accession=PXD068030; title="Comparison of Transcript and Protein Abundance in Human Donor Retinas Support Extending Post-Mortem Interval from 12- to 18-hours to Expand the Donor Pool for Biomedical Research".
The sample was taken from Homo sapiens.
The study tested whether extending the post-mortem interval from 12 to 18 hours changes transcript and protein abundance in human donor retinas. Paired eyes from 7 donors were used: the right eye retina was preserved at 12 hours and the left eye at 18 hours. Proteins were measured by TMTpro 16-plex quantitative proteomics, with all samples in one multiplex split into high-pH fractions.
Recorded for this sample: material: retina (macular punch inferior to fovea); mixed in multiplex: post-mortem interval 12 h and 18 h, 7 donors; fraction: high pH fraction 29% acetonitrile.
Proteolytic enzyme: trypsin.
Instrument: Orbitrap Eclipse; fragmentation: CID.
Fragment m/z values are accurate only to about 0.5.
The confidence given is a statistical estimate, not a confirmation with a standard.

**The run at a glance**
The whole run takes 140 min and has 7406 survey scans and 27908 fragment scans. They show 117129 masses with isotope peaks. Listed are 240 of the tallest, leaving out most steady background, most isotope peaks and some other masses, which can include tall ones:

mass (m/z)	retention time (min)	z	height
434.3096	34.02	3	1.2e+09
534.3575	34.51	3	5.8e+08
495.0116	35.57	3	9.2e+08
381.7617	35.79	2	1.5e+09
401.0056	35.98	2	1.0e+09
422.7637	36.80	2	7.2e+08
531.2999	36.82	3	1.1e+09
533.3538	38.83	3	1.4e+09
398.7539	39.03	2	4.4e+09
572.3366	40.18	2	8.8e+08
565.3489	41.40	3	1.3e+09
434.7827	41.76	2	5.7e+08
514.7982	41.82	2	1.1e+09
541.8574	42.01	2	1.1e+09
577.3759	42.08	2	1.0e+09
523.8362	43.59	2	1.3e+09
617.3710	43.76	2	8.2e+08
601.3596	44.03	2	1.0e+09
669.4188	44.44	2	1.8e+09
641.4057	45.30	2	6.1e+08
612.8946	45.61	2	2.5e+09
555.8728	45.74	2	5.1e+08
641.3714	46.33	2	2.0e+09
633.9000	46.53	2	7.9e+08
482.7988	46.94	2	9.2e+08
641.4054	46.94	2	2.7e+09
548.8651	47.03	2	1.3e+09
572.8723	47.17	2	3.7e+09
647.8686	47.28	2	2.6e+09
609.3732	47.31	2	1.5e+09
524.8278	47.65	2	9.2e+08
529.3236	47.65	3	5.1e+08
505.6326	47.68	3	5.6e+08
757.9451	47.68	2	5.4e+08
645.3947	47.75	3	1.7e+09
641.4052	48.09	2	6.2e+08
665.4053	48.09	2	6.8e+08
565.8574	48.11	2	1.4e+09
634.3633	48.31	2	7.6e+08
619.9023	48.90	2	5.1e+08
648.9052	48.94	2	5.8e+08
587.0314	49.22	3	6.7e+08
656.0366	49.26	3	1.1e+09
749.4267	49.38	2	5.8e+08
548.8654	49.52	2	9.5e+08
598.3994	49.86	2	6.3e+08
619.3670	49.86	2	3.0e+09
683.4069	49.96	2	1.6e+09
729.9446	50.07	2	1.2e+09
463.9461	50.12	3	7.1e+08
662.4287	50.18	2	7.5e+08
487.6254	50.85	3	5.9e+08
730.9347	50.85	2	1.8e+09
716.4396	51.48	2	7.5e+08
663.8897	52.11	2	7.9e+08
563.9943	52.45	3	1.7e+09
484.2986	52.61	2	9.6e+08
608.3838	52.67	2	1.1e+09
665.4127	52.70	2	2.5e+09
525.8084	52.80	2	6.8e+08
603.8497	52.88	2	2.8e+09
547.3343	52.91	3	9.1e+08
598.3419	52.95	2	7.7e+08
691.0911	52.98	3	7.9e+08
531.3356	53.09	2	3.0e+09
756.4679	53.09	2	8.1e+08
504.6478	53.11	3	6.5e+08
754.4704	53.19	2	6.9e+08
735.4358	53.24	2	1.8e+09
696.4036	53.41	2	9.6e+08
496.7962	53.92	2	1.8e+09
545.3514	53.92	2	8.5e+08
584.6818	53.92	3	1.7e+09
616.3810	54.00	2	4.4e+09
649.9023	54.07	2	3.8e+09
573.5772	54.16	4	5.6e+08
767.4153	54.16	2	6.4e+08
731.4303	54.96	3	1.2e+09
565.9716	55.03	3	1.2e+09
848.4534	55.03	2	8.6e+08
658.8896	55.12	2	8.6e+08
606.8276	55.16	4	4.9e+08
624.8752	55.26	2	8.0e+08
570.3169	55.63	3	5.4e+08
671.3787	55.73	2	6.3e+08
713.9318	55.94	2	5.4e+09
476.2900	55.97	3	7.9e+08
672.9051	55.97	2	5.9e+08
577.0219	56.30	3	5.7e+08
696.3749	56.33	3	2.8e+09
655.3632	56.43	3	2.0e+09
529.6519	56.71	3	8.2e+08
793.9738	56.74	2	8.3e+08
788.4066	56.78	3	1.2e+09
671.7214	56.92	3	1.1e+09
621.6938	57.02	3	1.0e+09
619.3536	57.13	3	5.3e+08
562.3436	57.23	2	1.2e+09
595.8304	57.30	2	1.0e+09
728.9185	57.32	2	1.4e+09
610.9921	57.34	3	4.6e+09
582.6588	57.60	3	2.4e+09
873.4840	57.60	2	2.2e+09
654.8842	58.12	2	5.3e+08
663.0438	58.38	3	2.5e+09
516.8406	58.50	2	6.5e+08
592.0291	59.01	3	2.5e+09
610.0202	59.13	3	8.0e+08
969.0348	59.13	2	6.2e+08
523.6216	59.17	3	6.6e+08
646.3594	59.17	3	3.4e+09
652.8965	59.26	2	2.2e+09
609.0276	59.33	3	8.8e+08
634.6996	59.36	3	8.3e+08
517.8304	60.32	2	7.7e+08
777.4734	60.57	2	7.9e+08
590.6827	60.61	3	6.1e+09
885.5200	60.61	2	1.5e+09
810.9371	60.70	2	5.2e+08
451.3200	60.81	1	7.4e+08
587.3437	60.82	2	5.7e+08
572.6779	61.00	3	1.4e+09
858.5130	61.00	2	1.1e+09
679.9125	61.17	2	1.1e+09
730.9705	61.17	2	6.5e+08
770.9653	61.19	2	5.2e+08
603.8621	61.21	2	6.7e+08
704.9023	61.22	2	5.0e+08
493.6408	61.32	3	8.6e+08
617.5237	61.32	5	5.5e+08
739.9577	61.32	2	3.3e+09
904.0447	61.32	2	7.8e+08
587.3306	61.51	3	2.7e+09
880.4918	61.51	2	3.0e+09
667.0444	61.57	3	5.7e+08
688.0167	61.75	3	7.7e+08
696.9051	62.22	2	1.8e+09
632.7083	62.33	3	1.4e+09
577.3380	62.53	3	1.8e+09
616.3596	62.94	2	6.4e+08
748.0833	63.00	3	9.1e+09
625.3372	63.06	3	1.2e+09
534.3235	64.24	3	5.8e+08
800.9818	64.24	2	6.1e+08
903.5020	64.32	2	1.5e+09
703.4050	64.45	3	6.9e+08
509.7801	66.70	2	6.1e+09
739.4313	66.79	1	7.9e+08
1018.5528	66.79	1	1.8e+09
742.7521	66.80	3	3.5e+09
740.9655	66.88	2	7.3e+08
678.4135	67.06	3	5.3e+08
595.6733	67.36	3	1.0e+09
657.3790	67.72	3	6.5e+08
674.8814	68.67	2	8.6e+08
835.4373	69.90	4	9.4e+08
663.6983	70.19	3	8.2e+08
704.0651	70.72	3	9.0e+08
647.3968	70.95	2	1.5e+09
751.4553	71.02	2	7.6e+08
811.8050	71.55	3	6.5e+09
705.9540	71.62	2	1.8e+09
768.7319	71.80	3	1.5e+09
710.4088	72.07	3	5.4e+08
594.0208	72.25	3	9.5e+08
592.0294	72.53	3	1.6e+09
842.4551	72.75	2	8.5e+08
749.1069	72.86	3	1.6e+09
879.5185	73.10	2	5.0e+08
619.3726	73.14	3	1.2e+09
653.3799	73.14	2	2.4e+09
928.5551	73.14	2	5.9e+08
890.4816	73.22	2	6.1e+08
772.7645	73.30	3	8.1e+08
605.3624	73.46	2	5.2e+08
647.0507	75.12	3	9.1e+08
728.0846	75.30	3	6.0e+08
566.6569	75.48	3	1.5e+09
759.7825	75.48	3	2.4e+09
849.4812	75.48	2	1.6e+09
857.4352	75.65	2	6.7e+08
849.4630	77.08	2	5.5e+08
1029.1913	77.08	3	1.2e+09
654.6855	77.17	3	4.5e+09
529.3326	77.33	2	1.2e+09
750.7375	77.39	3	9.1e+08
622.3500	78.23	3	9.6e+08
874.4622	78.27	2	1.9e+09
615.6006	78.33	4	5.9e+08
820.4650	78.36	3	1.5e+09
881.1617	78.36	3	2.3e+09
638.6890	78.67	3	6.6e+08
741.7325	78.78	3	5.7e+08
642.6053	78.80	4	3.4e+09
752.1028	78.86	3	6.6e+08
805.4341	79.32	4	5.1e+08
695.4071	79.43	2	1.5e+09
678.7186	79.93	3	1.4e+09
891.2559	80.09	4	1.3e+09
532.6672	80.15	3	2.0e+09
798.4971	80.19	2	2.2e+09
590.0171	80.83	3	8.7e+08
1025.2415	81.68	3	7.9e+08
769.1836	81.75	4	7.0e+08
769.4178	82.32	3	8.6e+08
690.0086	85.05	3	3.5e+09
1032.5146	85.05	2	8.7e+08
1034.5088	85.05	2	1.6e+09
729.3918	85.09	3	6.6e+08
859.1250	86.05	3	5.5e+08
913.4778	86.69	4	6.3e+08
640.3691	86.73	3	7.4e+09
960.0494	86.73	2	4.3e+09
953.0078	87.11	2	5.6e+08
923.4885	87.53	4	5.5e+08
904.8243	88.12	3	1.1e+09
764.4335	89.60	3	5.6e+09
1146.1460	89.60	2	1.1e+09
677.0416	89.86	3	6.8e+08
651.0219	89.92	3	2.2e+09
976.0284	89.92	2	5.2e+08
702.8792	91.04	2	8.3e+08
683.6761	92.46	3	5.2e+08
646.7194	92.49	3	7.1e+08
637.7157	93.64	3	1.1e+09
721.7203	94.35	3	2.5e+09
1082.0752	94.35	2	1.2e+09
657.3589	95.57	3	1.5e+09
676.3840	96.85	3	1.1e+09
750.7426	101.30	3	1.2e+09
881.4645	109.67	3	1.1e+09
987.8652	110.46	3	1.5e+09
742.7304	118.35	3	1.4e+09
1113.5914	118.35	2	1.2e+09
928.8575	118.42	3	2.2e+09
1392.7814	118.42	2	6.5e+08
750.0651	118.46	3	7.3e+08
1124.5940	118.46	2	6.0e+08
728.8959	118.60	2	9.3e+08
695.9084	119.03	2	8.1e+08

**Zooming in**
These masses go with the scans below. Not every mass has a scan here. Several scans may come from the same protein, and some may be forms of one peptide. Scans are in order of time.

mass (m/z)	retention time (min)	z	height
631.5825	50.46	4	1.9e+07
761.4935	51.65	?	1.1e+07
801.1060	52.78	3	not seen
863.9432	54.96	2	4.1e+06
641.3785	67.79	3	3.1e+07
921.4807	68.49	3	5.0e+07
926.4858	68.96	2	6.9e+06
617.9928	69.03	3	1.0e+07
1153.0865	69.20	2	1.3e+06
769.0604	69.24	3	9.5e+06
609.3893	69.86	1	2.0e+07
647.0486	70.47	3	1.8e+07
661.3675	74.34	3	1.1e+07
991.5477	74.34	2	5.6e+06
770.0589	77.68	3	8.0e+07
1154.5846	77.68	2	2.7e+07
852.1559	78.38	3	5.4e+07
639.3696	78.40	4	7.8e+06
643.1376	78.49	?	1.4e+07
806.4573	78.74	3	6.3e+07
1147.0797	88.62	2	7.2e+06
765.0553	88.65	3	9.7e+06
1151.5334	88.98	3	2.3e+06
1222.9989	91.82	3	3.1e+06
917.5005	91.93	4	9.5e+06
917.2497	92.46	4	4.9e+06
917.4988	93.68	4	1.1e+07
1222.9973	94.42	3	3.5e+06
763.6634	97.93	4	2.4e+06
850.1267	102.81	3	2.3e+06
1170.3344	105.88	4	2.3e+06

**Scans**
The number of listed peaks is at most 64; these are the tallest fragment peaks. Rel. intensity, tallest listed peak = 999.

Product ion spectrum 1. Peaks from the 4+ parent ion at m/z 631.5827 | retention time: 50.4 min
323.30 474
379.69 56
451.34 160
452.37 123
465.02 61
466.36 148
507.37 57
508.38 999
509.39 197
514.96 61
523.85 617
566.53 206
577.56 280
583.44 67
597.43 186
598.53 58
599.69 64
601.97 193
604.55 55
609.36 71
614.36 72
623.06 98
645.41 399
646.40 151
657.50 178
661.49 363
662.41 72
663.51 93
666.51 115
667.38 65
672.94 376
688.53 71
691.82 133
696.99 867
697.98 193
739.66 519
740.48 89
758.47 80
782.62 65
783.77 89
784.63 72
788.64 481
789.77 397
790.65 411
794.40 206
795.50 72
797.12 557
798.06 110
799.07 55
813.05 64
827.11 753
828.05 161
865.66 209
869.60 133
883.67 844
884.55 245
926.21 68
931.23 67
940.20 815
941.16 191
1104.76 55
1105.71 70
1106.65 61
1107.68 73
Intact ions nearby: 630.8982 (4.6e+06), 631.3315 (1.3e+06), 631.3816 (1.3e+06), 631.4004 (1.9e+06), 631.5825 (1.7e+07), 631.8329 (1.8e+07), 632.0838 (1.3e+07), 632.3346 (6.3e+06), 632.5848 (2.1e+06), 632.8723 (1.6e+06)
ID: [TMTpro]-SNC[Carbamidomethyl]QHDFQAPYLLHGK[TMTpro]
Estimated probability: 99%
From: MICOS complex subunit MIC10 (MICOS10, Q5TGZ0)
Fragment annotation:
451.34 → y1
508.38 → y2
645.41 → y3
323.30 → y3++
758.47 → y4
566.53 → y7++
601.97 → y8++
739.66 → y10++
797.12 → y11++
865.66 → y12++
577.56 → y12+++
794.40 → b4
466.36 → b5++
523.85 → b6++
597.43 → b7++
661.49 → b8++
696.99 → b9++
827.11 → b11++
883.67 → b12++
940.20 → b13++
672.94 → b14+++
691.82 → b15+++
509.39 → y2 isotope
646.40 → y3 isotope
795.50 → b4 isotope

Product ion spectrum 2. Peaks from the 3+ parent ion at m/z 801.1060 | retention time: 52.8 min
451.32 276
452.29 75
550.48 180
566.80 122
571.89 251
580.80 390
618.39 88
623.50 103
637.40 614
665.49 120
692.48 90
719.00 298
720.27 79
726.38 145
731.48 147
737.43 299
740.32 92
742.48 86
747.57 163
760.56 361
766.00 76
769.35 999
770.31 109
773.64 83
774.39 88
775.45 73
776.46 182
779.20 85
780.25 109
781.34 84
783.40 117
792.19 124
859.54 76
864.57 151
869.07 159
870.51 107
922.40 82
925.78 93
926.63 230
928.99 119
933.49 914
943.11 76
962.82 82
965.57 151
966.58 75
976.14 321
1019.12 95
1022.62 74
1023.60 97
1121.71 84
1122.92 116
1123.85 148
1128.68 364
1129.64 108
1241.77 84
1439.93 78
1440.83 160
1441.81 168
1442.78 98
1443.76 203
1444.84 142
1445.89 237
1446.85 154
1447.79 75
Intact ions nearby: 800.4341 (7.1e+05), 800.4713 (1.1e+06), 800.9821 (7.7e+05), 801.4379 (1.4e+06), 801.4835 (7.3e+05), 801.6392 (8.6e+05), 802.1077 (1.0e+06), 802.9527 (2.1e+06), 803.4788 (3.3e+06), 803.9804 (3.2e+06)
ID: [TMTpro]-GSYNPVTHIYTAQDVK[TMTpro]
Estimated probability: 99%
From: Beta-hexosaminidase subunit alpha (HEXA, P06865)
Fragment annotation:
451.32 → y1
550.48 → y2
665.49 → y3
864.57 → y5
965.57 → y6
1128.68 → y7
1241.77 → y8
740.32 → y10++
726.38 → b4
922.40 → b6
1023.60 → b7
580.80 → b8++
637.40 → b9++
719.00 → b10++
769.35 → b11++
869.07 → b13++
926.63 → b14++
976.14 → b15++
776.46 → y4-NH3
731.48 → y10-H2O++
571.89 → b8-H2O++
760.56 → b11-H2O++
452.29 → y1 isotope
966.58 → y6 isotope
1129.64 → y7 isotope

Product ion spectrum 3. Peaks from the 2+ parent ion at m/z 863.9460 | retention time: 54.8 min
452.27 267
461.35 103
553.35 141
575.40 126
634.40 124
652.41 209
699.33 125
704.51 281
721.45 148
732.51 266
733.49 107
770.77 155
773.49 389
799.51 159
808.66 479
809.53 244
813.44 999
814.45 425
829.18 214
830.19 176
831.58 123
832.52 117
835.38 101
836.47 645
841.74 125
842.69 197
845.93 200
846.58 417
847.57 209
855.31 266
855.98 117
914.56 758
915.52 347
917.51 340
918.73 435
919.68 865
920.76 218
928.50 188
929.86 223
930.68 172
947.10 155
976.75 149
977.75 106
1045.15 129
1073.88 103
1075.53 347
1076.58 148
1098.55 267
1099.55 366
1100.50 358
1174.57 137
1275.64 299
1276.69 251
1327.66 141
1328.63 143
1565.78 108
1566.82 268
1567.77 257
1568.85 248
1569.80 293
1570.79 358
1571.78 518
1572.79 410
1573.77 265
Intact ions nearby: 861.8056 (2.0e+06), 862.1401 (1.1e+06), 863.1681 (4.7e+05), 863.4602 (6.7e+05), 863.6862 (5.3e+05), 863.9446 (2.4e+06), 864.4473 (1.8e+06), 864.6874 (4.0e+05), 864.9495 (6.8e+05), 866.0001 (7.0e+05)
ID: [TMTpro]-FTVFDNGQNPQR
Estimated probability: 99%
From: Tubby-related protein 1 (TULP1, O00294)
Fragment annotation:
699.33 → y6
813.44 → y7
928.50 → y8
1075.53 → y9
1174.57 → y10
1275.64 → y11
452.27 → b1
553.35 → b2
652.41 → b3
799.51 → b4
914.56 → b5
1327.66 → b9
634.40 → b3-H2O
814.45 → y7 isotope
915.52 → b5 isotope
1076.58 → y9 isotope
1276.69 → y11 isotope
1328.63 → b9 isotope

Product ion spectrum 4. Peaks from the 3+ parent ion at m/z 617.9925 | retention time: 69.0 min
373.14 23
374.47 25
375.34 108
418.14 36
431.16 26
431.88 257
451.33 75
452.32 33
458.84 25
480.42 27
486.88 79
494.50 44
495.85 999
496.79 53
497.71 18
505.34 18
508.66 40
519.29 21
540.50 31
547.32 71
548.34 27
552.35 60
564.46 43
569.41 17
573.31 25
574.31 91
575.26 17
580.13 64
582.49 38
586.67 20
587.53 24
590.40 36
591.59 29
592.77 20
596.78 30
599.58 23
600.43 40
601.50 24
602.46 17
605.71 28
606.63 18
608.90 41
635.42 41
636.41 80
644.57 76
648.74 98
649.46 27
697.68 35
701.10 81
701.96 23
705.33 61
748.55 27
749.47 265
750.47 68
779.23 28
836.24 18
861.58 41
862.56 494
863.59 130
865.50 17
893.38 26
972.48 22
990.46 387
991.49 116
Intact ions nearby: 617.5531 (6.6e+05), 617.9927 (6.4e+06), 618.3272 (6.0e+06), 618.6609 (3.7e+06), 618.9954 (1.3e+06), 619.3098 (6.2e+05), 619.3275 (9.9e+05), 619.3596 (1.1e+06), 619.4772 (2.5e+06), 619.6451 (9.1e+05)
ID: [TMTpro]-MTVIIPGMSAENER
Estimated probability: 99%
From: Tubby-related protein 1 (TULP1, O00294)
Fragment annotation:
418.14 → y3
547.32 → y4
705.33 → y6
893.38 → y8
990.46 → y9
495.85 → y9++
552.35 → y10++
636.41 → b3
749.47 → b4
375.34 → b4++
862.56 → b5
431.88 → b5++
574.31 → b8++
519.29 → b2-H2O
548.34 → y4 isotope
750.47 → b4 isotope
863.59 → b5 isotope
991.49 → y9 isotope

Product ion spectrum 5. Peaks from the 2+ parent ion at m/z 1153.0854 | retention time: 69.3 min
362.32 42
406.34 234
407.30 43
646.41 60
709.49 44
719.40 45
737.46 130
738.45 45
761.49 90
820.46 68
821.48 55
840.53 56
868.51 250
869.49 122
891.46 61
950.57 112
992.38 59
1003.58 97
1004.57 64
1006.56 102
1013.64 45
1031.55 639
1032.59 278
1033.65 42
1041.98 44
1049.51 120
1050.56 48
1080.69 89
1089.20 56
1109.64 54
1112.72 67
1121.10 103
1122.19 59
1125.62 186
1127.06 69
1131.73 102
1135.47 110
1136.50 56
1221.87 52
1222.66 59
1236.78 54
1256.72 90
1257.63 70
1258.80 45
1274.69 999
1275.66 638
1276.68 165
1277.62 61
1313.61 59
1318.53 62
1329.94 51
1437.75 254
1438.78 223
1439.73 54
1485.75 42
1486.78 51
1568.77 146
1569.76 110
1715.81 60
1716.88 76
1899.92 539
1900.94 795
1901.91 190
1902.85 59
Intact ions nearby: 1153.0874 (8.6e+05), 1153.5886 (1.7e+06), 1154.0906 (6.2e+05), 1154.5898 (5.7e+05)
ID: [TMTpro]-TPSFMYPQGTASSQMVLR
Estimated probability: 99%
From: Neurofascin (NFASC, O94856)
Fragment annotation:
646.41 → y5
820.46 → y7
891.46 → y8
1049.51 → y10
1274.69 → y12
1437.75 → y13
1568.77 → y14
1715.81 → y15
1899.92 → y17
950.57 → y17++
406.34 → b1
737.46 → b4
868.51 → b5
1031.55 → b6
1313.61 → b9
1485.75 → b11
1013.64 → b6-H2O
1900.94 → b15-H2O
709.49 → a4
840.53 → a5
1003.58 → a6
1256.72 → b8 or y12-H2O
407.30 → b1 isotope
738.45 → b4 isotope
869.49 → b5 isotope
1050.56 → y10 isotope
1275.66 → y12 isotope
1438.78 → y13 isotope
1569.76 → y14 isotope
1716.88 → y15 isotope

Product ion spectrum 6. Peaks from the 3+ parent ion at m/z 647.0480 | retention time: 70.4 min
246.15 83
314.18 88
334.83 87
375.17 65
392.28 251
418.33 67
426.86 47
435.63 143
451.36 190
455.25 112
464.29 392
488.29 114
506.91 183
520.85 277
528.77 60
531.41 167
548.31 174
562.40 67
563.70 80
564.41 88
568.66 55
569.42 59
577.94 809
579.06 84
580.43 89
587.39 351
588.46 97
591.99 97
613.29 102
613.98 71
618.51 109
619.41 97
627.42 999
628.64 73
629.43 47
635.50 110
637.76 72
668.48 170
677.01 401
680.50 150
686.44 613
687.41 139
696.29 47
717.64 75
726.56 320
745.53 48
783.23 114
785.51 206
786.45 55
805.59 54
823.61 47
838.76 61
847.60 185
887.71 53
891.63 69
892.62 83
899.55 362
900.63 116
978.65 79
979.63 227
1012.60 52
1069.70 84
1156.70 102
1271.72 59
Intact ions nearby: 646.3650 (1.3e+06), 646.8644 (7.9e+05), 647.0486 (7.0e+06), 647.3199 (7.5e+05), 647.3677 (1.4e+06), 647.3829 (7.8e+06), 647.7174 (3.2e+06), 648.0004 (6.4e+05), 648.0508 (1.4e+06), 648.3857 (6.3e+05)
ID: [TMTpro]-LLHDSGLNVVVLEAR
Estimated probability: 99%
From: Amine oxidase [flavin-containing] B (MAOB, P27338)
Fragment annotation:
246.15 → y2
375.17 → y3
488.29 → y4
587.39 → y5
686.44 → y6
785.51 → y7
899.55 → y8
1012.60 → y9
506.91 → y9++
1069.70 → y10
1156.70 → y11
1271.72 → y12
418.33 → b1
531.41 → b2
334.83 → b3++
392.28 → b4++
464.29 → b6++
520.85 → b7++
577.94 → b8++
627.42 → b9++
677.01 → b10++
726.56 → b11++
783.23 → b12++
847.60 → b13++
618.51 → b9-H2O++
717.64 → b11-H2O++
668.48 → b3 or y6-H2O
588.46 → y5 isotope
687.41 → y6 isotope
786.45 → y7 isotope
900.63 → y8 isotope

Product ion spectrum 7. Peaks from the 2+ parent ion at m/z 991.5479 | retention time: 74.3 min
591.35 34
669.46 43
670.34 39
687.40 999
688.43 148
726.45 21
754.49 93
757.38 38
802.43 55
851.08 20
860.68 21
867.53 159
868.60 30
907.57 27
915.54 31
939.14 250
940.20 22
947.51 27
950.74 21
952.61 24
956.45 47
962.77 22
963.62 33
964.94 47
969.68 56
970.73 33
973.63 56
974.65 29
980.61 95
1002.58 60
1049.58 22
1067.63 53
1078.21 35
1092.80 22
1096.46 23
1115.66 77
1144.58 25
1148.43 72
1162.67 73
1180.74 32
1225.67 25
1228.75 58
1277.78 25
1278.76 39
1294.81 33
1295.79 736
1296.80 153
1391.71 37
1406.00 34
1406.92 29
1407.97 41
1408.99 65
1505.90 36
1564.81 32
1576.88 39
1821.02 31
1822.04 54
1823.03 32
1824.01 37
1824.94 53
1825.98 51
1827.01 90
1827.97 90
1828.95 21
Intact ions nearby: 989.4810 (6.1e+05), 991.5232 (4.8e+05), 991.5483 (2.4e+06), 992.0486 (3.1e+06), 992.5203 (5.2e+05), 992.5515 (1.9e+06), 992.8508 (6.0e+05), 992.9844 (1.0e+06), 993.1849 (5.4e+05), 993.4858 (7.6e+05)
ID: [TMTpro]-TANYLISIDPTNLSR
Estimated probability: 99%
From: Tubby-related protein 1 (TULP1, O00294)
Fragment annotation:
687.40 → y6
802.43 → y7
915.54 → y8
1002.58 → y9
1115.66 → y10
1228.75 → y11
1391.71 → y12
1505.90 → y13
1576.88 → y14
591.35 → b3
754.49 → b4
867.53 → b5
980.61 → b6
1067.63 → b7
1180.74 → b8
1295.79 → b9
669.46 → y6-H2O
963.62 → b6-NH3
1049.58 → b7-H2O
1162.67 → b8-H2O
1277.78 → b9-H2O
1278.76 → b9-NH3
726.45 → a4
952.61 → a6
688.43 → y6 isotope
868.60 → b5 isotope
1296.80 → b9 isotope

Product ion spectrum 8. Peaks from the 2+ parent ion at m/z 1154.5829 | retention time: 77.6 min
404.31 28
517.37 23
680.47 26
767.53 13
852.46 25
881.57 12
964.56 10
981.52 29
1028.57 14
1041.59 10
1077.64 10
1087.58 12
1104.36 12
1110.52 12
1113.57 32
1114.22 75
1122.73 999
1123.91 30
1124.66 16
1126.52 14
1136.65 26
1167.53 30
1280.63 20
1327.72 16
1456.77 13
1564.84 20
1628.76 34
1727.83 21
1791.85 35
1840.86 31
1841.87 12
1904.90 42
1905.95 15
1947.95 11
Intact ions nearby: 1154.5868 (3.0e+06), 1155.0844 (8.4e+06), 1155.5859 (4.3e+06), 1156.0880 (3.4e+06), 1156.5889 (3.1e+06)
ID: [TMTpro]-VLYSNM[Oxidation]LGEENTYLWR
Estimated probability: 99%
From: Solute carrier family 25 member 3 (SLC25A3, Q00325)
Fragment annotation:
852.46 → y6
981.52 → y7
1167.53 → y9
1628.76 → y13
1791.85 → y14
1904.90 → y15
404.31 → b1
517.37 → b2
680.47 → b3
767.53 → b4
881.57 → b5
1028.57 → b6
1327.72 → b9
1456.77 → b10
1947.95 → b14
1113.57 → a7
1905.95 → y15 isotope

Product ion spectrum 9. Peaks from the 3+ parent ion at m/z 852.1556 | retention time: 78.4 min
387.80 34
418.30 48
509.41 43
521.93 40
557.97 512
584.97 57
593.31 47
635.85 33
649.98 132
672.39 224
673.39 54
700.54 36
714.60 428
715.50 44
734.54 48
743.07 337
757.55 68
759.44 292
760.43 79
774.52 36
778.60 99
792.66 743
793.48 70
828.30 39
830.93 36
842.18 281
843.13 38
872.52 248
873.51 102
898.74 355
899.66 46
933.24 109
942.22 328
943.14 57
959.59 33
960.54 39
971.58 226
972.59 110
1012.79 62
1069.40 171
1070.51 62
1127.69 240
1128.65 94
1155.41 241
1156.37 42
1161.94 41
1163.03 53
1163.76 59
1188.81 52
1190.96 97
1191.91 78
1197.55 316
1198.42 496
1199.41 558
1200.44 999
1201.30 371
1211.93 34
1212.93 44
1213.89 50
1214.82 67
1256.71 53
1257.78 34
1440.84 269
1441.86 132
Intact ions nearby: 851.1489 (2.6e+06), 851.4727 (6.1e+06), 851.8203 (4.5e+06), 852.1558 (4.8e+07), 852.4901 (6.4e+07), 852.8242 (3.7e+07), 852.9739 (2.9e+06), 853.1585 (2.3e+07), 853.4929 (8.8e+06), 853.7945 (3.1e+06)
ID: [TMTpro]-LLSRPQDALEGVVLSPSLEAR
Estimated probability: 99%
From: ATPase family AAA domain-containing protein 3A (ATAD3A, Q9NVI7)
Fragment annotation:
672.39 → y6
759.44 → y7
872.52 → y8
971.58 → y9
1127.69 → y11
1256.71 → y12
1440.84 → y14
778.60 → y15++
1012.79 → y19++
1069.40 → y20++
418.30 → b1
774.52 → b4
387.80 → b4++
557.97 → b7++
649.98 → b9++
714.60 → b10++
743.07 → b11++
792.66 → b12++
842.18 → b13++
898.74 → b14++
942.22 → b15++
1155.41 → b19++
1190.96 → b20++
757.55 → b4-NH3
933.24 → b15-H2O++
673.39 → y6 isotope
760.43 → y7 isotope
873.51 → y8 isotope
972.59 → y9 isotope
1128.65 → y11 isotope
1257.78 → y12 isotope
1441.86 → y14 isotope

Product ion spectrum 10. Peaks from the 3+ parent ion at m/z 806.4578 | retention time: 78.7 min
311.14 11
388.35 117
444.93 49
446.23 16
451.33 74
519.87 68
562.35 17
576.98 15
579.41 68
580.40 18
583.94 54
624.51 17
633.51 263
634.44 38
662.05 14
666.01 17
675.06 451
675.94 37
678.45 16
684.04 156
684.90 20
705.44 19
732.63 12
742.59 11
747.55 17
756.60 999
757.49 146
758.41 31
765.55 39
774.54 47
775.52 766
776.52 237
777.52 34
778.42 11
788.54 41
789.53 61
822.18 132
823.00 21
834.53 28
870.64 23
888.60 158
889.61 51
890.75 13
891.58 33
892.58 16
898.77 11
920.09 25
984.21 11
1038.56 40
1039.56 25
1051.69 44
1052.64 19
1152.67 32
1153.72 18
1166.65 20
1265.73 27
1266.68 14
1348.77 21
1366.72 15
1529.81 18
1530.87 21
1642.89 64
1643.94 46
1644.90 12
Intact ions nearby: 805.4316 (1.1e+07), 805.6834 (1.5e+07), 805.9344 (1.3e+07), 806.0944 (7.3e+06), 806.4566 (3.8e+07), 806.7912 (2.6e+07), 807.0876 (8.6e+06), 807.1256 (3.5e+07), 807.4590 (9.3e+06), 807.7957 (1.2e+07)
ID: [TMTpro]-SLEAEGFQVTYLPVQK[TMTpro]
Estimated probability: 99%
From: Cysteine desulfurase (NFS1, Q9Y697)
Fragment annotation:
451.33 → y1
579.41 → y2
775.52 → y4
388.35 → y4++
888.60 → y5
444.93 → y5++
1051.69 → y6
1152.67 → y7
705.44 → b4
834.53 → b5
891.58 → b6
1038.56 → b7
519.87 → b7++
1166.65 → b8
583.94 → b8++
1265.73 → b9
633.51 → b9++
1366.72 → b10
684.04 → b10++
1529.81 → b11
765.55 → b11++
1642.89 → b12
822.18 → b12++
920.09 → b14++
1348.77 → b10-H2O
675.06 → b10-H2O++
756.60 → b11-H2O++
580.40 → y2 isotope
776.52 → y4 isotope
889.61 → y5 isotope
892.58 → b6 isotope
1039.56 → b7 isotope
1052.64 → y6 isotope
1153.72 → y7 isotope
1266.68 → b9 isotope
1530.87 → b11 isotope
1643.94 → b12 isotope

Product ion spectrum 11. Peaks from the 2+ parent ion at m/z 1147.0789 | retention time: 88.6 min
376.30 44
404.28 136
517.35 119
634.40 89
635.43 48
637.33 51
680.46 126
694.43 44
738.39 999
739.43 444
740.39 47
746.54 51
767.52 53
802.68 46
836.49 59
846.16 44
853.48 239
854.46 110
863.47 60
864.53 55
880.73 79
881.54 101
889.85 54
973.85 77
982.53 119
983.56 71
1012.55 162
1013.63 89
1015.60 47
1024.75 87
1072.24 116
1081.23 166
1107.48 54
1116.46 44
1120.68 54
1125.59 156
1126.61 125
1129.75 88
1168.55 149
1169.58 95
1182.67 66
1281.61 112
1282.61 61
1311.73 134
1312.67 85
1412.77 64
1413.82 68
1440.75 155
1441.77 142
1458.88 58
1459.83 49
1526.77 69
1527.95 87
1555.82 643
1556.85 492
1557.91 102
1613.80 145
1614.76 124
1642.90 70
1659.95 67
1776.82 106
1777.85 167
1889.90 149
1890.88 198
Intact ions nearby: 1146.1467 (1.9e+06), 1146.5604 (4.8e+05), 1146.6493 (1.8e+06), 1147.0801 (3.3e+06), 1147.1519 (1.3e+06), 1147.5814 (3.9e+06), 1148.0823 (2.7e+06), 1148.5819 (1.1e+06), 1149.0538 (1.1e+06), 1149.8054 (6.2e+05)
Against scan 8, this peptide measures about 15.01 Da lighter. Shared peaks include that scan's b1, b2, b3, b4 and b5. Shifted by that mass: that scan's y13 to 1613.80, y14 to 1776.82, y15 to 1889.90.
ID: [TMTpro]-VLYSNMLGEEN[Deamidated]TYLWR
Estimated probability: 99%
From: Solute carrier family 25 member 3 (SLC25A3, Q00325)
Fragment annotation:
637.33 → y4
738.39 → y5
853.48 → y6
982.53 → y7
1168.55 → y9
1281.61 → y10
1526.77 → y12
1613.80 → y13
1776.82 → y14
1889.90 → y15
404.28 → b1
517.35 → b2
680.46 → b3
767.52 → b4
881.54 → b5
1012.55 → b6
1125.59 → b7
1182.67 → b8
1311.73 → b9
1440.75 → b10
1555.82 → b11
836.49 → y6-NH3
863.47 → b5-H2O
376.30 → a1
739.43 → y5 isotope
854.46 → y6 isotope
983.56 → y7 isotope
1013.63 → b6 isotope
1126.61 → b7 isotope
1169.58 → y9 isotope
1282.61 → y10 isotope
1312.67 → b9 isotope
1441.77 → b10 isotope
1556.85 → b11 isotope
1614.76 → y13 isotope
1890.88 → y15 isotope

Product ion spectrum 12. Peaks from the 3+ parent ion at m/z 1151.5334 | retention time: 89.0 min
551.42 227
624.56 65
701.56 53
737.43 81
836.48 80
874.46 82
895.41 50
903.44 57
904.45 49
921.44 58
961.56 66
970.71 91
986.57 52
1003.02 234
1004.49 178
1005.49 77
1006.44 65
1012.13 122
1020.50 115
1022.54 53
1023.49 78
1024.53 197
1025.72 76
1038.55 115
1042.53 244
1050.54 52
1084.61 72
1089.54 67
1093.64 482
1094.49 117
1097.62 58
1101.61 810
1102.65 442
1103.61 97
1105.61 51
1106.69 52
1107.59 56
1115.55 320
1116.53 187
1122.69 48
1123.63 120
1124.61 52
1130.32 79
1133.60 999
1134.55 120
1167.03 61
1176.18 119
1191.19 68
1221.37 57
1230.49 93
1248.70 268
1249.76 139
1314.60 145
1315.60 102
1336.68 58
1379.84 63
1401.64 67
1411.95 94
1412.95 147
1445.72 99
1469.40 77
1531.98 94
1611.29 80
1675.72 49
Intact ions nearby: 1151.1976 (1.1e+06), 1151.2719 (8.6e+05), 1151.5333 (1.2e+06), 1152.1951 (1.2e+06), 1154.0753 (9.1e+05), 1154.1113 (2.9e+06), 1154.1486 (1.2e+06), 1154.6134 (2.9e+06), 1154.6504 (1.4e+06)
ID: [TMTpro]-NWC[Carbamidomethyl]EEQYSGGC[Carbamidomethyl]YTTYFPPGILTQYGR via the M+1 peak
Estimated probability: 90%
From: Amine oxidase [flavin-containing] B (MAOB, P27338)
Fragment annotation:
737.43 → y6
1004.49 → y9
1101.61 → y10
551.42 → y10++
1248.70 → y11
1411.95 → y12
1023.49 → b5
1314.60 → b7
1401.64 → b8
1675.72 → b11
970.71 → b13++
1176.18 → b16++
986.57 → y9-H2O
1084.61 → y10-NH3
1133.60 → b6-H2O
961.56 → b13-H2O++
1012.13 → b14-H2O++
1093.64 → b15-H2O++
1167.03 → b16-H2O++
1134.55 → b6-H2O isotope
1249.76 → y11 isotope
1315.60 → b7 isotope

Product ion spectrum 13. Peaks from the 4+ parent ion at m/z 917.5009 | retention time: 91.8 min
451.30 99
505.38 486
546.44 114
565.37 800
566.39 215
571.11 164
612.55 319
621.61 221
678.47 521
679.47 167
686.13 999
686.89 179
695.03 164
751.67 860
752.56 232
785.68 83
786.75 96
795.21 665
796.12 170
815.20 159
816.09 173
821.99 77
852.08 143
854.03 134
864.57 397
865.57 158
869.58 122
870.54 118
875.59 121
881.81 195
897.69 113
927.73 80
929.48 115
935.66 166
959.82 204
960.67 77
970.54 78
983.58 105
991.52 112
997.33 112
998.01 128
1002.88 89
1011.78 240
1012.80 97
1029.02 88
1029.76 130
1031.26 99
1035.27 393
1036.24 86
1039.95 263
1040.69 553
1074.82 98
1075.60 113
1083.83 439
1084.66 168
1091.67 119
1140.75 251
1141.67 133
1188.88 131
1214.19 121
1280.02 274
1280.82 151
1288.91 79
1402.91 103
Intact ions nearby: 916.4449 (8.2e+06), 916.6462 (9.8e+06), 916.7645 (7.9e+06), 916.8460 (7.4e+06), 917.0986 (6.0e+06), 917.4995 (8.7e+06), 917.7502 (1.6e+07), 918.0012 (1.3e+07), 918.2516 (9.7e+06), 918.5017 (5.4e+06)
ID: [TMTpro]-TVPPAVTGITFLSGGQSEEEASINLN[Deamidated]AINK[TMTpro]
Estimated probability: 60%
Not ruled out: [TMTpro]-TVPPAVTGITFLSGGQSEEEASINLNAIN[Deamidated]K[TMTpro] [15%]; [TMTpro]-TVPPAVTGITFLSGGQSEEEASIN[Deamidated]LNAINK[TMTpro] [5%]
Positional isomers that this scan does not fully resolve.
From: Fructose-bisphosphate aldolase A (ALDOA, P04075)
Fragment annotation, taking the likeliest candidate:
451.30 → y1
565.37 → y2
678.47 → y3
864.57 → y5
1091.67 → y7
546.44 → y7++
875.59 → y13++
1011.78 → y16++
1039.95 → y17++
1083.83 → y18++
505.38 → b2
869.58 → b6
970.54 → b7
1140.75 → b9
751.67 → b12++
795.21 → b13++
852.08 → b15++
959.82 → b17++
1188.88 → b21++
1288.91 → b23++
1031.26 → y17-H2O++
566.39 → y2 isotope
679.47 → y3 isotope
865.57 → y5 isotope
1141.67 → b9 isotope

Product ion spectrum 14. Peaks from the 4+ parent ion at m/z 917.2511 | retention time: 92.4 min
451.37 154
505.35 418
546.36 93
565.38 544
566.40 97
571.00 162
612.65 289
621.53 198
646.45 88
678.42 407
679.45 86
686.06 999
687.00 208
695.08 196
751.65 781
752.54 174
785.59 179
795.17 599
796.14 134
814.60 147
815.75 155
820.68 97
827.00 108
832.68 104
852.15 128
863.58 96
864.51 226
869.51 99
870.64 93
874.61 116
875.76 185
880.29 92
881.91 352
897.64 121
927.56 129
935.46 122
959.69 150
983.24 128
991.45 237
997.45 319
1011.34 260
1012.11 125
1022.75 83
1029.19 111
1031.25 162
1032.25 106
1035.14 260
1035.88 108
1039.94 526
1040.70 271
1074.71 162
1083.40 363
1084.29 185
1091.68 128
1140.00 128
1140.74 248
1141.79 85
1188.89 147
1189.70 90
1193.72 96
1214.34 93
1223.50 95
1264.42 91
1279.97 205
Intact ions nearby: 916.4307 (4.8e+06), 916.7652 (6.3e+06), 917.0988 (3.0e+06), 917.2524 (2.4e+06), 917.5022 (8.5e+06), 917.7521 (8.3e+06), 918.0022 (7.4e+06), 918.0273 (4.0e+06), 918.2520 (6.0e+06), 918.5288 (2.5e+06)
ID: [TMTpro]-TVPPAVTGITFLSGGQSEEEASINLNAINK[TMTpro]
Estimated probability: 90%
From: Fructose-bisphosphate aldolase A (ALDOA, P04075)
Fragment annotation:
451.37 → y1
565.38 → y2
678.42 → y3
863.58 → y5
1011.34 → y16++
1039.94 → y17++
1083.40 → y18++
1140.00 → y19++
505.35 → b2
869.51 → b6
1140.74 → b9
751.65 → b12++
795.17 → b13++
852.15 → b15++
1188.89 → b21++
959.69 → b17++ or y6-NH3
566.40 → y2 isotope
679.45 → y3 isotope
1141.79 → b9 isotope

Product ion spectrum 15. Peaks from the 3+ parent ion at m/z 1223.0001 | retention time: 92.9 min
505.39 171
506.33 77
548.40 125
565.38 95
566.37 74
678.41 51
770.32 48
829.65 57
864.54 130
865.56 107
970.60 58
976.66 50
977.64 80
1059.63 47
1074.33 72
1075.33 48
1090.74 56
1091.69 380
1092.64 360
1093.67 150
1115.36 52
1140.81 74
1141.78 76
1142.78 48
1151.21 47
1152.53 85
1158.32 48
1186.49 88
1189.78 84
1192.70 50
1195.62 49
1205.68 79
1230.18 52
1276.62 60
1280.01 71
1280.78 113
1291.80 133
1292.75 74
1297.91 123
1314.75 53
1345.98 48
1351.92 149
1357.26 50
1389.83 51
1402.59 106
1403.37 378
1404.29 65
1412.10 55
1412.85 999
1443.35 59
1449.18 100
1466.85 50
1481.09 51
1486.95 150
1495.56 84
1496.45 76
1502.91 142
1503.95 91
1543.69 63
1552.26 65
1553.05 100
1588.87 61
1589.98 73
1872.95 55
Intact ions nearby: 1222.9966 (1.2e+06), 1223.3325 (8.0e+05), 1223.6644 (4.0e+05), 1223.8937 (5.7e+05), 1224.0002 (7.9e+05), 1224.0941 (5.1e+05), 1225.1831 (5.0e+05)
Against scan 14, this peptide measures about 1.00 Da heavier. Shared peaks include that scan's b2, b9, y2 and y3.
ID: [TMTpro]-TVPPAVTGITFLSGGQSEEEASINLN[Deamidated]AINK[TMTpro]
Estimated probability: 80%
From: Fructose-bisphosphate aldolase A (ALDOA, P04075), if the peptide is right
Fragment annotation:
565.38 → y2
678.41 → y3
864.54 → y5
977.64 → y6
1091.69 → y7
1291.80 → y9
1449.18 → y25++
505.39 → b2
970.60 → b7
1140.81 → b9
1588.87 → b13
1402.59 → b25++
1495.56 → b27++
548.40 → y2-NH3
506.33 → b2 isotope
1292.75 → y9 isotope
1589.98 → b13 isotope

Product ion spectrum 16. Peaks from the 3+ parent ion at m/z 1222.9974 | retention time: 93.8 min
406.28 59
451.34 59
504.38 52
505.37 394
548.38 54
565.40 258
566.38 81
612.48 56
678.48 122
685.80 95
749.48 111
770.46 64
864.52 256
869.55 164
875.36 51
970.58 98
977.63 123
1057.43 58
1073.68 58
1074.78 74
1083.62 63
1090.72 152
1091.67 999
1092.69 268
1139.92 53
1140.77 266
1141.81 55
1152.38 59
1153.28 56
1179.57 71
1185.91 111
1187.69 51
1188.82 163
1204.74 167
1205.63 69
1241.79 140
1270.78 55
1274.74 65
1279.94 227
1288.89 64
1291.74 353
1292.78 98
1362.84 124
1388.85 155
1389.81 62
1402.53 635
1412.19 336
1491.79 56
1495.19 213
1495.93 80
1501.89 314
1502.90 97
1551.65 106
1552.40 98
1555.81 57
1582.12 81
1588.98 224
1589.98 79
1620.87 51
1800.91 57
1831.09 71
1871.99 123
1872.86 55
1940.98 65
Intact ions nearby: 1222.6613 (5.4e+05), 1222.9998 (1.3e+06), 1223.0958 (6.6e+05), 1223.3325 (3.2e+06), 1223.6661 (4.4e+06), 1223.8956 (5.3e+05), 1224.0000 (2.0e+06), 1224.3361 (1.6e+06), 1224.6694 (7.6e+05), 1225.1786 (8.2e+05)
Compared with scan 14, the neutral mass is about 1.00 Da heavier. Recurring here: that scan's b2, b6, b9, b21++, y1, y2, y3 and y18++.
ID: [TMTpro]-TVPPAVTGITFLSGGQSEEEASINLN[Deamidated]AINK[TMTpro]
Estimated probability: 98%
From: Fructose-bisphosphate aldolase A (ALDOA, P04075)
Fragment annotation:
451.34 → y1
565.40 → y2
678.48 → y3
749.48 → y4
864.52 → y5
977.63 → y6
1091.67 → y7
1204.74 → y8
1291.74 → y9
1362.84 → y10
1491.79 → y11
1620.87 → y12
1083.62 → y18++
1582.12 → y28++
406.28 → b1
505.37 → b2
770.46 → b5
869.55 → b6
970.58 → b7
1140.77 → b9
1241.79 → b10
1388.85 → b11
1501.89 → b12
1588.98 → b13
1831.09 → b16
1188.82 → b21++
1288.89 → b23++
1402.53 → b25++
1495.19 → b27++
1551.65 → b28++
548.38 → y2-NH3
1073.68 → y7-H2O
1187.69 → y8-NH3
1274.74 → y9-NH3
1179.57 → b21-H2O++
1279.94 → b23-H2O++
566.38 → y2 isotope
1092.69 → y7 isotope
1141.81 → b9 isotope
1205.63 → y8 isotope
1292.78 → y9 isotope
1389.81 → b11 isotope
1502.90 → b12 isotope
1589.98 → b13 isotope

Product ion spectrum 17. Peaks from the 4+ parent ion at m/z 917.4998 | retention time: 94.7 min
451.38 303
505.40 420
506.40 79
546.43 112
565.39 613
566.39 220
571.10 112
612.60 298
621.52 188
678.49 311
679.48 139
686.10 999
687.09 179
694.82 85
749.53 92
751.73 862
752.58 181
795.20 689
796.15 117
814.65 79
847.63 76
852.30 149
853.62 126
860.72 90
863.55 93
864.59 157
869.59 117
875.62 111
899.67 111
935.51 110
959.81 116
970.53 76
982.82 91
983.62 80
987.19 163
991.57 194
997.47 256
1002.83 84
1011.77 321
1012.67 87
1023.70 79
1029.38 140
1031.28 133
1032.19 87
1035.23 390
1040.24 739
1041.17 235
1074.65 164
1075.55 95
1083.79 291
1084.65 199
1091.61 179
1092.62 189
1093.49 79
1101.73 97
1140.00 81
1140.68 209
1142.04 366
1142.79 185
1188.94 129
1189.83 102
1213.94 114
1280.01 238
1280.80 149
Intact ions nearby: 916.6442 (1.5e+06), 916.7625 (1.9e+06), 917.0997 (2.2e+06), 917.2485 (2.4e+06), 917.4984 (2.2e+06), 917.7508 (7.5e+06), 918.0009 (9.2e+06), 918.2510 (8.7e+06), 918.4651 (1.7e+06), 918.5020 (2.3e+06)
Same neutral mass as scan 16, at another charge. Recurring here: scan 16's b21++, y1, y2, y3, y4, y5, y7 and y18++.
ID: [TMTpro]-TVPPAVTGITFLSGGQSEEEASINLN[Deamidated]AINK[TMTpro]
Estimated probability: 70%
Not ruled out: [TMTpro]-TVPPAVTGITFLSGGQSEEEASIN[Deamidated]LNAINK[TMTpro] [25%]
Positional isomers that this scan does not fully resolve.
From: Fructose-bisphosphate aldolase A (ALDOA, P04075)
Fragment annotation, taking the likeliest candidate:
451.38 → y1
565.39 → y2
678.49 → y3
749.53 → y4
864.59 → y5
1091.61 → y7
546.43 → y7++
875.62 → y13++
1011.77 → y16++
1040.24 → y17++
1083.79 → y18++
1213.94 → y20++
505.40 → b2
869.59 → b6
970.53 → b7
1140.68 → b9
751.73 → b12++
795.20 → b13++
852.30 → b15++
959.81 → b17++
1188.94 → b21++
847.63 → y5-NH3
1074.65 → y7-NH3 or y18-H2O++
506.40 → b2 isotope
566.39 → y2 isotope
679.48 → y3 isotope

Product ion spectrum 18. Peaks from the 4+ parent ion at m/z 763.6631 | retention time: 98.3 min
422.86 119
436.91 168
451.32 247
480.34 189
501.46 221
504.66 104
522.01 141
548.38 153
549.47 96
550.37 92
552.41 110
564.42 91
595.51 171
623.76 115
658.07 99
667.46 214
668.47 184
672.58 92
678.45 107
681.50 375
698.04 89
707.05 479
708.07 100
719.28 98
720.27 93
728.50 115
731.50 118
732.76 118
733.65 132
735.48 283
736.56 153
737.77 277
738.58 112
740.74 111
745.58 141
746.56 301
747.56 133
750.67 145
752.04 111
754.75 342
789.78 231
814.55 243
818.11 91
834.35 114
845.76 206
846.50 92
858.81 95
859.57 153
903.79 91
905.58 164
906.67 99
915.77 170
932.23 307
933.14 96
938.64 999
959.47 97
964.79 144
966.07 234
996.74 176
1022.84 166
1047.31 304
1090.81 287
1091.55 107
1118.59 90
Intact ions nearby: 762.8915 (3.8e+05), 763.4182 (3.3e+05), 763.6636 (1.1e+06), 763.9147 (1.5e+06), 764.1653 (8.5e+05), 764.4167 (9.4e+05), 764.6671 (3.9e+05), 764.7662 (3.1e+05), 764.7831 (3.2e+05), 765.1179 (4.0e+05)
ID: [TMTpro]-LLFGHSTEGDILELVDGHFDTK[TMTpro]
Estimated probability: 99%
From: Enolase-phosphatase E1 (ENOPH1, Q9UHY7)
Fragment annotation:
451.32 → y1
552.41 → y2
667.46 → y3
814.55 → y4
903.79 → y13++
932.23 → y14++
996.74 → y15++
1047.31 → y16++
1090.81 → y17++
678.45 → b3
735.48 → b4
436.91 → b5++
959.47 → b6
480.34 → b6++
595.51 → b8++
681.50 → b10++
915.77 → b14++
1022.84 → b16++
736.56 → b4 isotope

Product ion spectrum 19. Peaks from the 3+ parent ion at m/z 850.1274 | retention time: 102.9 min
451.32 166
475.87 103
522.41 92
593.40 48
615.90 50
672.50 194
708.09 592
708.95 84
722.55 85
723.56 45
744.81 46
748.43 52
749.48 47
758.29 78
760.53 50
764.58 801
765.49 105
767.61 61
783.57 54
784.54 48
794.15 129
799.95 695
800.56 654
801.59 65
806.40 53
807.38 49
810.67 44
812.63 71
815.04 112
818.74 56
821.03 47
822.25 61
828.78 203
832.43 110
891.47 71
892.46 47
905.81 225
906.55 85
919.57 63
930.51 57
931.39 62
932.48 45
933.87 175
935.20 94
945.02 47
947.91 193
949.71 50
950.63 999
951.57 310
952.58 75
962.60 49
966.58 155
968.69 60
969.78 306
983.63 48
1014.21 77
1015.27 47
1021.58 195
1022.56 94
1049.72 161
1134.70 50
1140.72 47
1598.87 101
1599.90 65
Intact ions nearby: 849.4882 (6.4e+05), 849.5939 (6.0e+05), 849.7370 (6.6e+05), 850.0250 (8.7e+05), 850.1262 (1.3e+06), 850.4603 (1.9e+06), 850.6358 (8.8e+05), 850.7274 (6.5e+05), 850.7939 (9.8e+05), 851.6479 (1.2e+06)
ID: [TMTpro]-SASAEFFADIALAPMEAAK[TMTpro]
Estimated probability: 90%
From: Solute carrier family 25 member 3 (SLC25A3, Q00325)
Fragment annotation:
451.32 → y1
522.41 → y2
593.40 → y3
722.55 → y4
950.63 → y6
475.87 → y6++
1021.58 → y7
1134.70 → y8
615.90 → b9++
672.50 → b10++
708.09 → b11++
764.58 → b12++
1598.87 → b13
799.95 → b13++
1014.21 → b17++
1049.72 → b18++
969.78 → b16-H2O++
723.56 → y4 isotope
951.57 → y6 isotope
1022.56 → y7 isotope
1599.90 → b13 isotope

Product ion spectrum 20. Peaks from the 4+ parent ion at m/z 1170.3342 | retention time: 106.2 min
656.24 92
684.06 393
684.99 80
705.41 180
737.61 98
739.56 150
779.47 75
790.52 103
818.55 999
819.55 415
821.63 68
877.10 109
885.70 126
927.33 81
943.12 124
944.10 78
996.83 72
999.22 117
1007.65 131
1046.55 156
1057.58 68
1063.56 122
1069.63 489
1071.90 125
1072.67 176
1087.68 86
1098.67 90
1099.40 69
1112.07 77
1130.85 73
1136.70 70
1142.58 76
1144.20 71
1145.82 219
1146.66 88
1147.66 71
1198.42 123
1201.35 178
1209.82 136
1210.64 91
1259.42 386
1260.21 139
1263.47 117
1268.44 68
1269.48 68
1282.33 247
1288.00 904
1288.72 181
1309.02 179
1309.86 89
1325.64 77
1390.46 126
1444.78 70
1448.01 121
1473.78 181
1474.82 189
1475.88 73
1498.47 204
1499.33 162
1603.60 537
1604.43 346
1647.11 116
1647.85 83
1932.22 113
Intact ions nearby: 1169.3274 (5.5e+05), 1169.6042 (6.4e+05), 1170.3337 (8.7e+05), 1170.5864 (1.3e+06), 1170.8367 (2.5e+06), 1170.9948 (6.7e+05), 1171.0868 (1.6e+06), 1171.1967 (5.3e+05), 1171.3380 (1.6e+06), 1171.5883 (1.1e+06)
ID: [TMTpro]-LTWIPGDANNSPITDYVVQFEEDQFQPGVWHDHSK[TMTpro]
Estimated probability: 99%
From: Neurofascin (NFASC, O94856)
Fragment annotation:
790.52 → y4
1269.48 → y8
684.06 → y9++
821.63 → y11++
885.70 → y12++
943.12 → y13++
1007.65 → y14++
1145.82 → y16++
1209.82 → y17++
1259.42 → y18++
1309.02 → y19++
1390.46 → y20++
1448.01 → y21++
1498.47 → y22++
1603.60 → y24++
1647.11 → y25++
1288.00 → y31+++
1325.64 → y32+++
705.41 → b3
818.55 → b4
1087.68 → b7
1473.78 → b11
737.61 → b11++
1647.85 → b26-H2O++
927.33 → y5 or y20+++
1069.63 → b7-H2O or y24+++
819.55 → b4 isotope
1474.82 → b11 isotope

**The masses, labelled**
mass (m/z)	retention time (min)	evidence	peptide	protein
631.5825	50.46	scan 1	[TMTpro]-SNC[Carbamidomethyl]QHDFQAPYLLHGK[TMTpro]	MICOS10
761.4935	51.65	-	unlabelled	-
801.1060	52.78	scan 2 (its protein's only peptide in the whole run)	[TMTpro]-GSYNPVTHIYTAQDVK[TMTpro]	HEXA (rests on one peptide)
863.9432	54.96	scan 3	[TMTpro]-FTVFDNGQNPQR	TULP1
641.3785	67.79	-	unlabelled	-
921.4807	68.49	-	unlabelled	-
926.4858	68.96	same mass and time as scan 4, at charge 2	[TMTpro]-MTVIIPGMSAENER	TULP1
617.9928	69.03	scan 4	[TMTpro]-MTVIIPGMSAENER	TULP1
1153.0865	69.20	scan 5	[TMTpro]-TPSFMYPQGTASSQMVLR	NFASC
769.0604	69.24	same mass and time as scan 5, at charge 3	[TMTpro]-TPSFMYPQGTASSQMVLR	NFASC
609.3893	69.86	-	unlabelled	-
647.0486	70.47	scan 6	[TMTpro]-LLHDSGLNVVVLEAR	MAOB
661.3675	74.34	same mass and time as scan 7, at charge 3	[TMTpro]-TANYLISIDPTNLSR	TULP1
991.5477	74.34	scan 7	[TMTpro]-TANYLISIDPTNLSR	TULP1
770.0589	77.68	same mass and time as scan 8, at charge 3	[TMTpro]-VLYSNM[Oxidation]LGEENTYLWR	SLC25A3
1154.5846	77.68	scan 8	[TMTpro]-VLYSNM[Oxidation]LGEENTYLWR	SLC25A3
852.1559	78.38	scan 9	[TMTpro]-LLSRPQDALEGVVLSPSLEAR	ATAD3A
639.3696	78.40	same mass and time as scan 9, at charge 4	[TMTpro]-LLSRPQDALEGVVLSPSLEAR	ATAD3A
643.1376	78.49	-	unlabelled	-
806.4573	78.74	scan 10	[TMTpro]-SLEAEGFQVTYLPVQK[TMTpro]	NFS1
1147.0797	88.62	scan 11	[TMTpro]-VLYSNMLGEEN[Deamidated]TYLWR	SLC25A3
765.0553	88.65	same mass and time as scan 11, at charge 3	[TMTpro]-VLYSNMLGEEN[Deamidated]TYLWR	SLC25A3
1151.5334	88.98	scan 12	[TMTpro]-NWC[Carbamidomethyl]EEQYSGGC[Carbamidomethyl]YTTYFPPGILTQYGR via the M+1 peak	MAOB
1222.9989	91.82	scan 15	[TMTpro]-TVPPAVTGITFLSGGQSEEEASINLN[Deamidated]AINK[TMTpro] (uncertain)	ALDOA, if the peptide is right
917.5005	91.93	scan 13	[TMTpro]-TVPPAVTGITFLSGGQSEEEASINLN[Deamidated]AINK[TMTpro] (site uncertain)	ALDOA
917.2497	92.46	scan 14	[TMTpro]-TVPPAVTGITFLSGGQSEEEASINLNAINK[TMTpro]	ALDOA
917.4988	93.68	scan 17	[TMTpro]-TVPPAVTGITFLSGGQSEEEASINLN[Deamidated]AINK[TMTpro] (site uncertain)	ALDOA
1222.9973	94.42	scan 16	[TMTpro]-TVPPAVTGITFLSGGQSEEEASINLN[Deamidated]AINK[TMTpro]	ALDOA
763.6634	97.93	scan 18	[TMTpro]-LLFGHSTEGDILELVDGHFDTK[TMTpro]	ENOPH1
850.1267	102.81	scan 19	[TMTpro]-SASAEFFADIALAPMEAAK[TMTpro]	SLC25A3
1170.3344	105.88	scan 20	[TMTpro]-LTWIPGDANNSPITDYVVQFEEDQFQPGVWHDHSK[TMTpro]	NFASC

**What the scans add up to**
- Scans 3, 4 and 7: 3 peptides of Tubby-related protein 1 (TULP1, O00294). These scans cover residues 347-361, 379-390 and 421-434 of its 542 residues.
- Scans 5 and 20: 2 peptides of Neurofascin (NFASC, O94856). These scans cover residues 243-260 and 646-680 of its 1347 residues.
- Scans 6 and 12: 2 peptides of Amine oxidase [flavin-containing] B (MAOB, P27338). These scans cover residues 22-36 and 387-412 of its 520 residues.
- Scans 8, 11 and 19: 2 peptides of Solute carrier family 25 member 3 (SLC25A3, Q00325). These scans cover residues 146-161 and 169-187 of its 362 residues.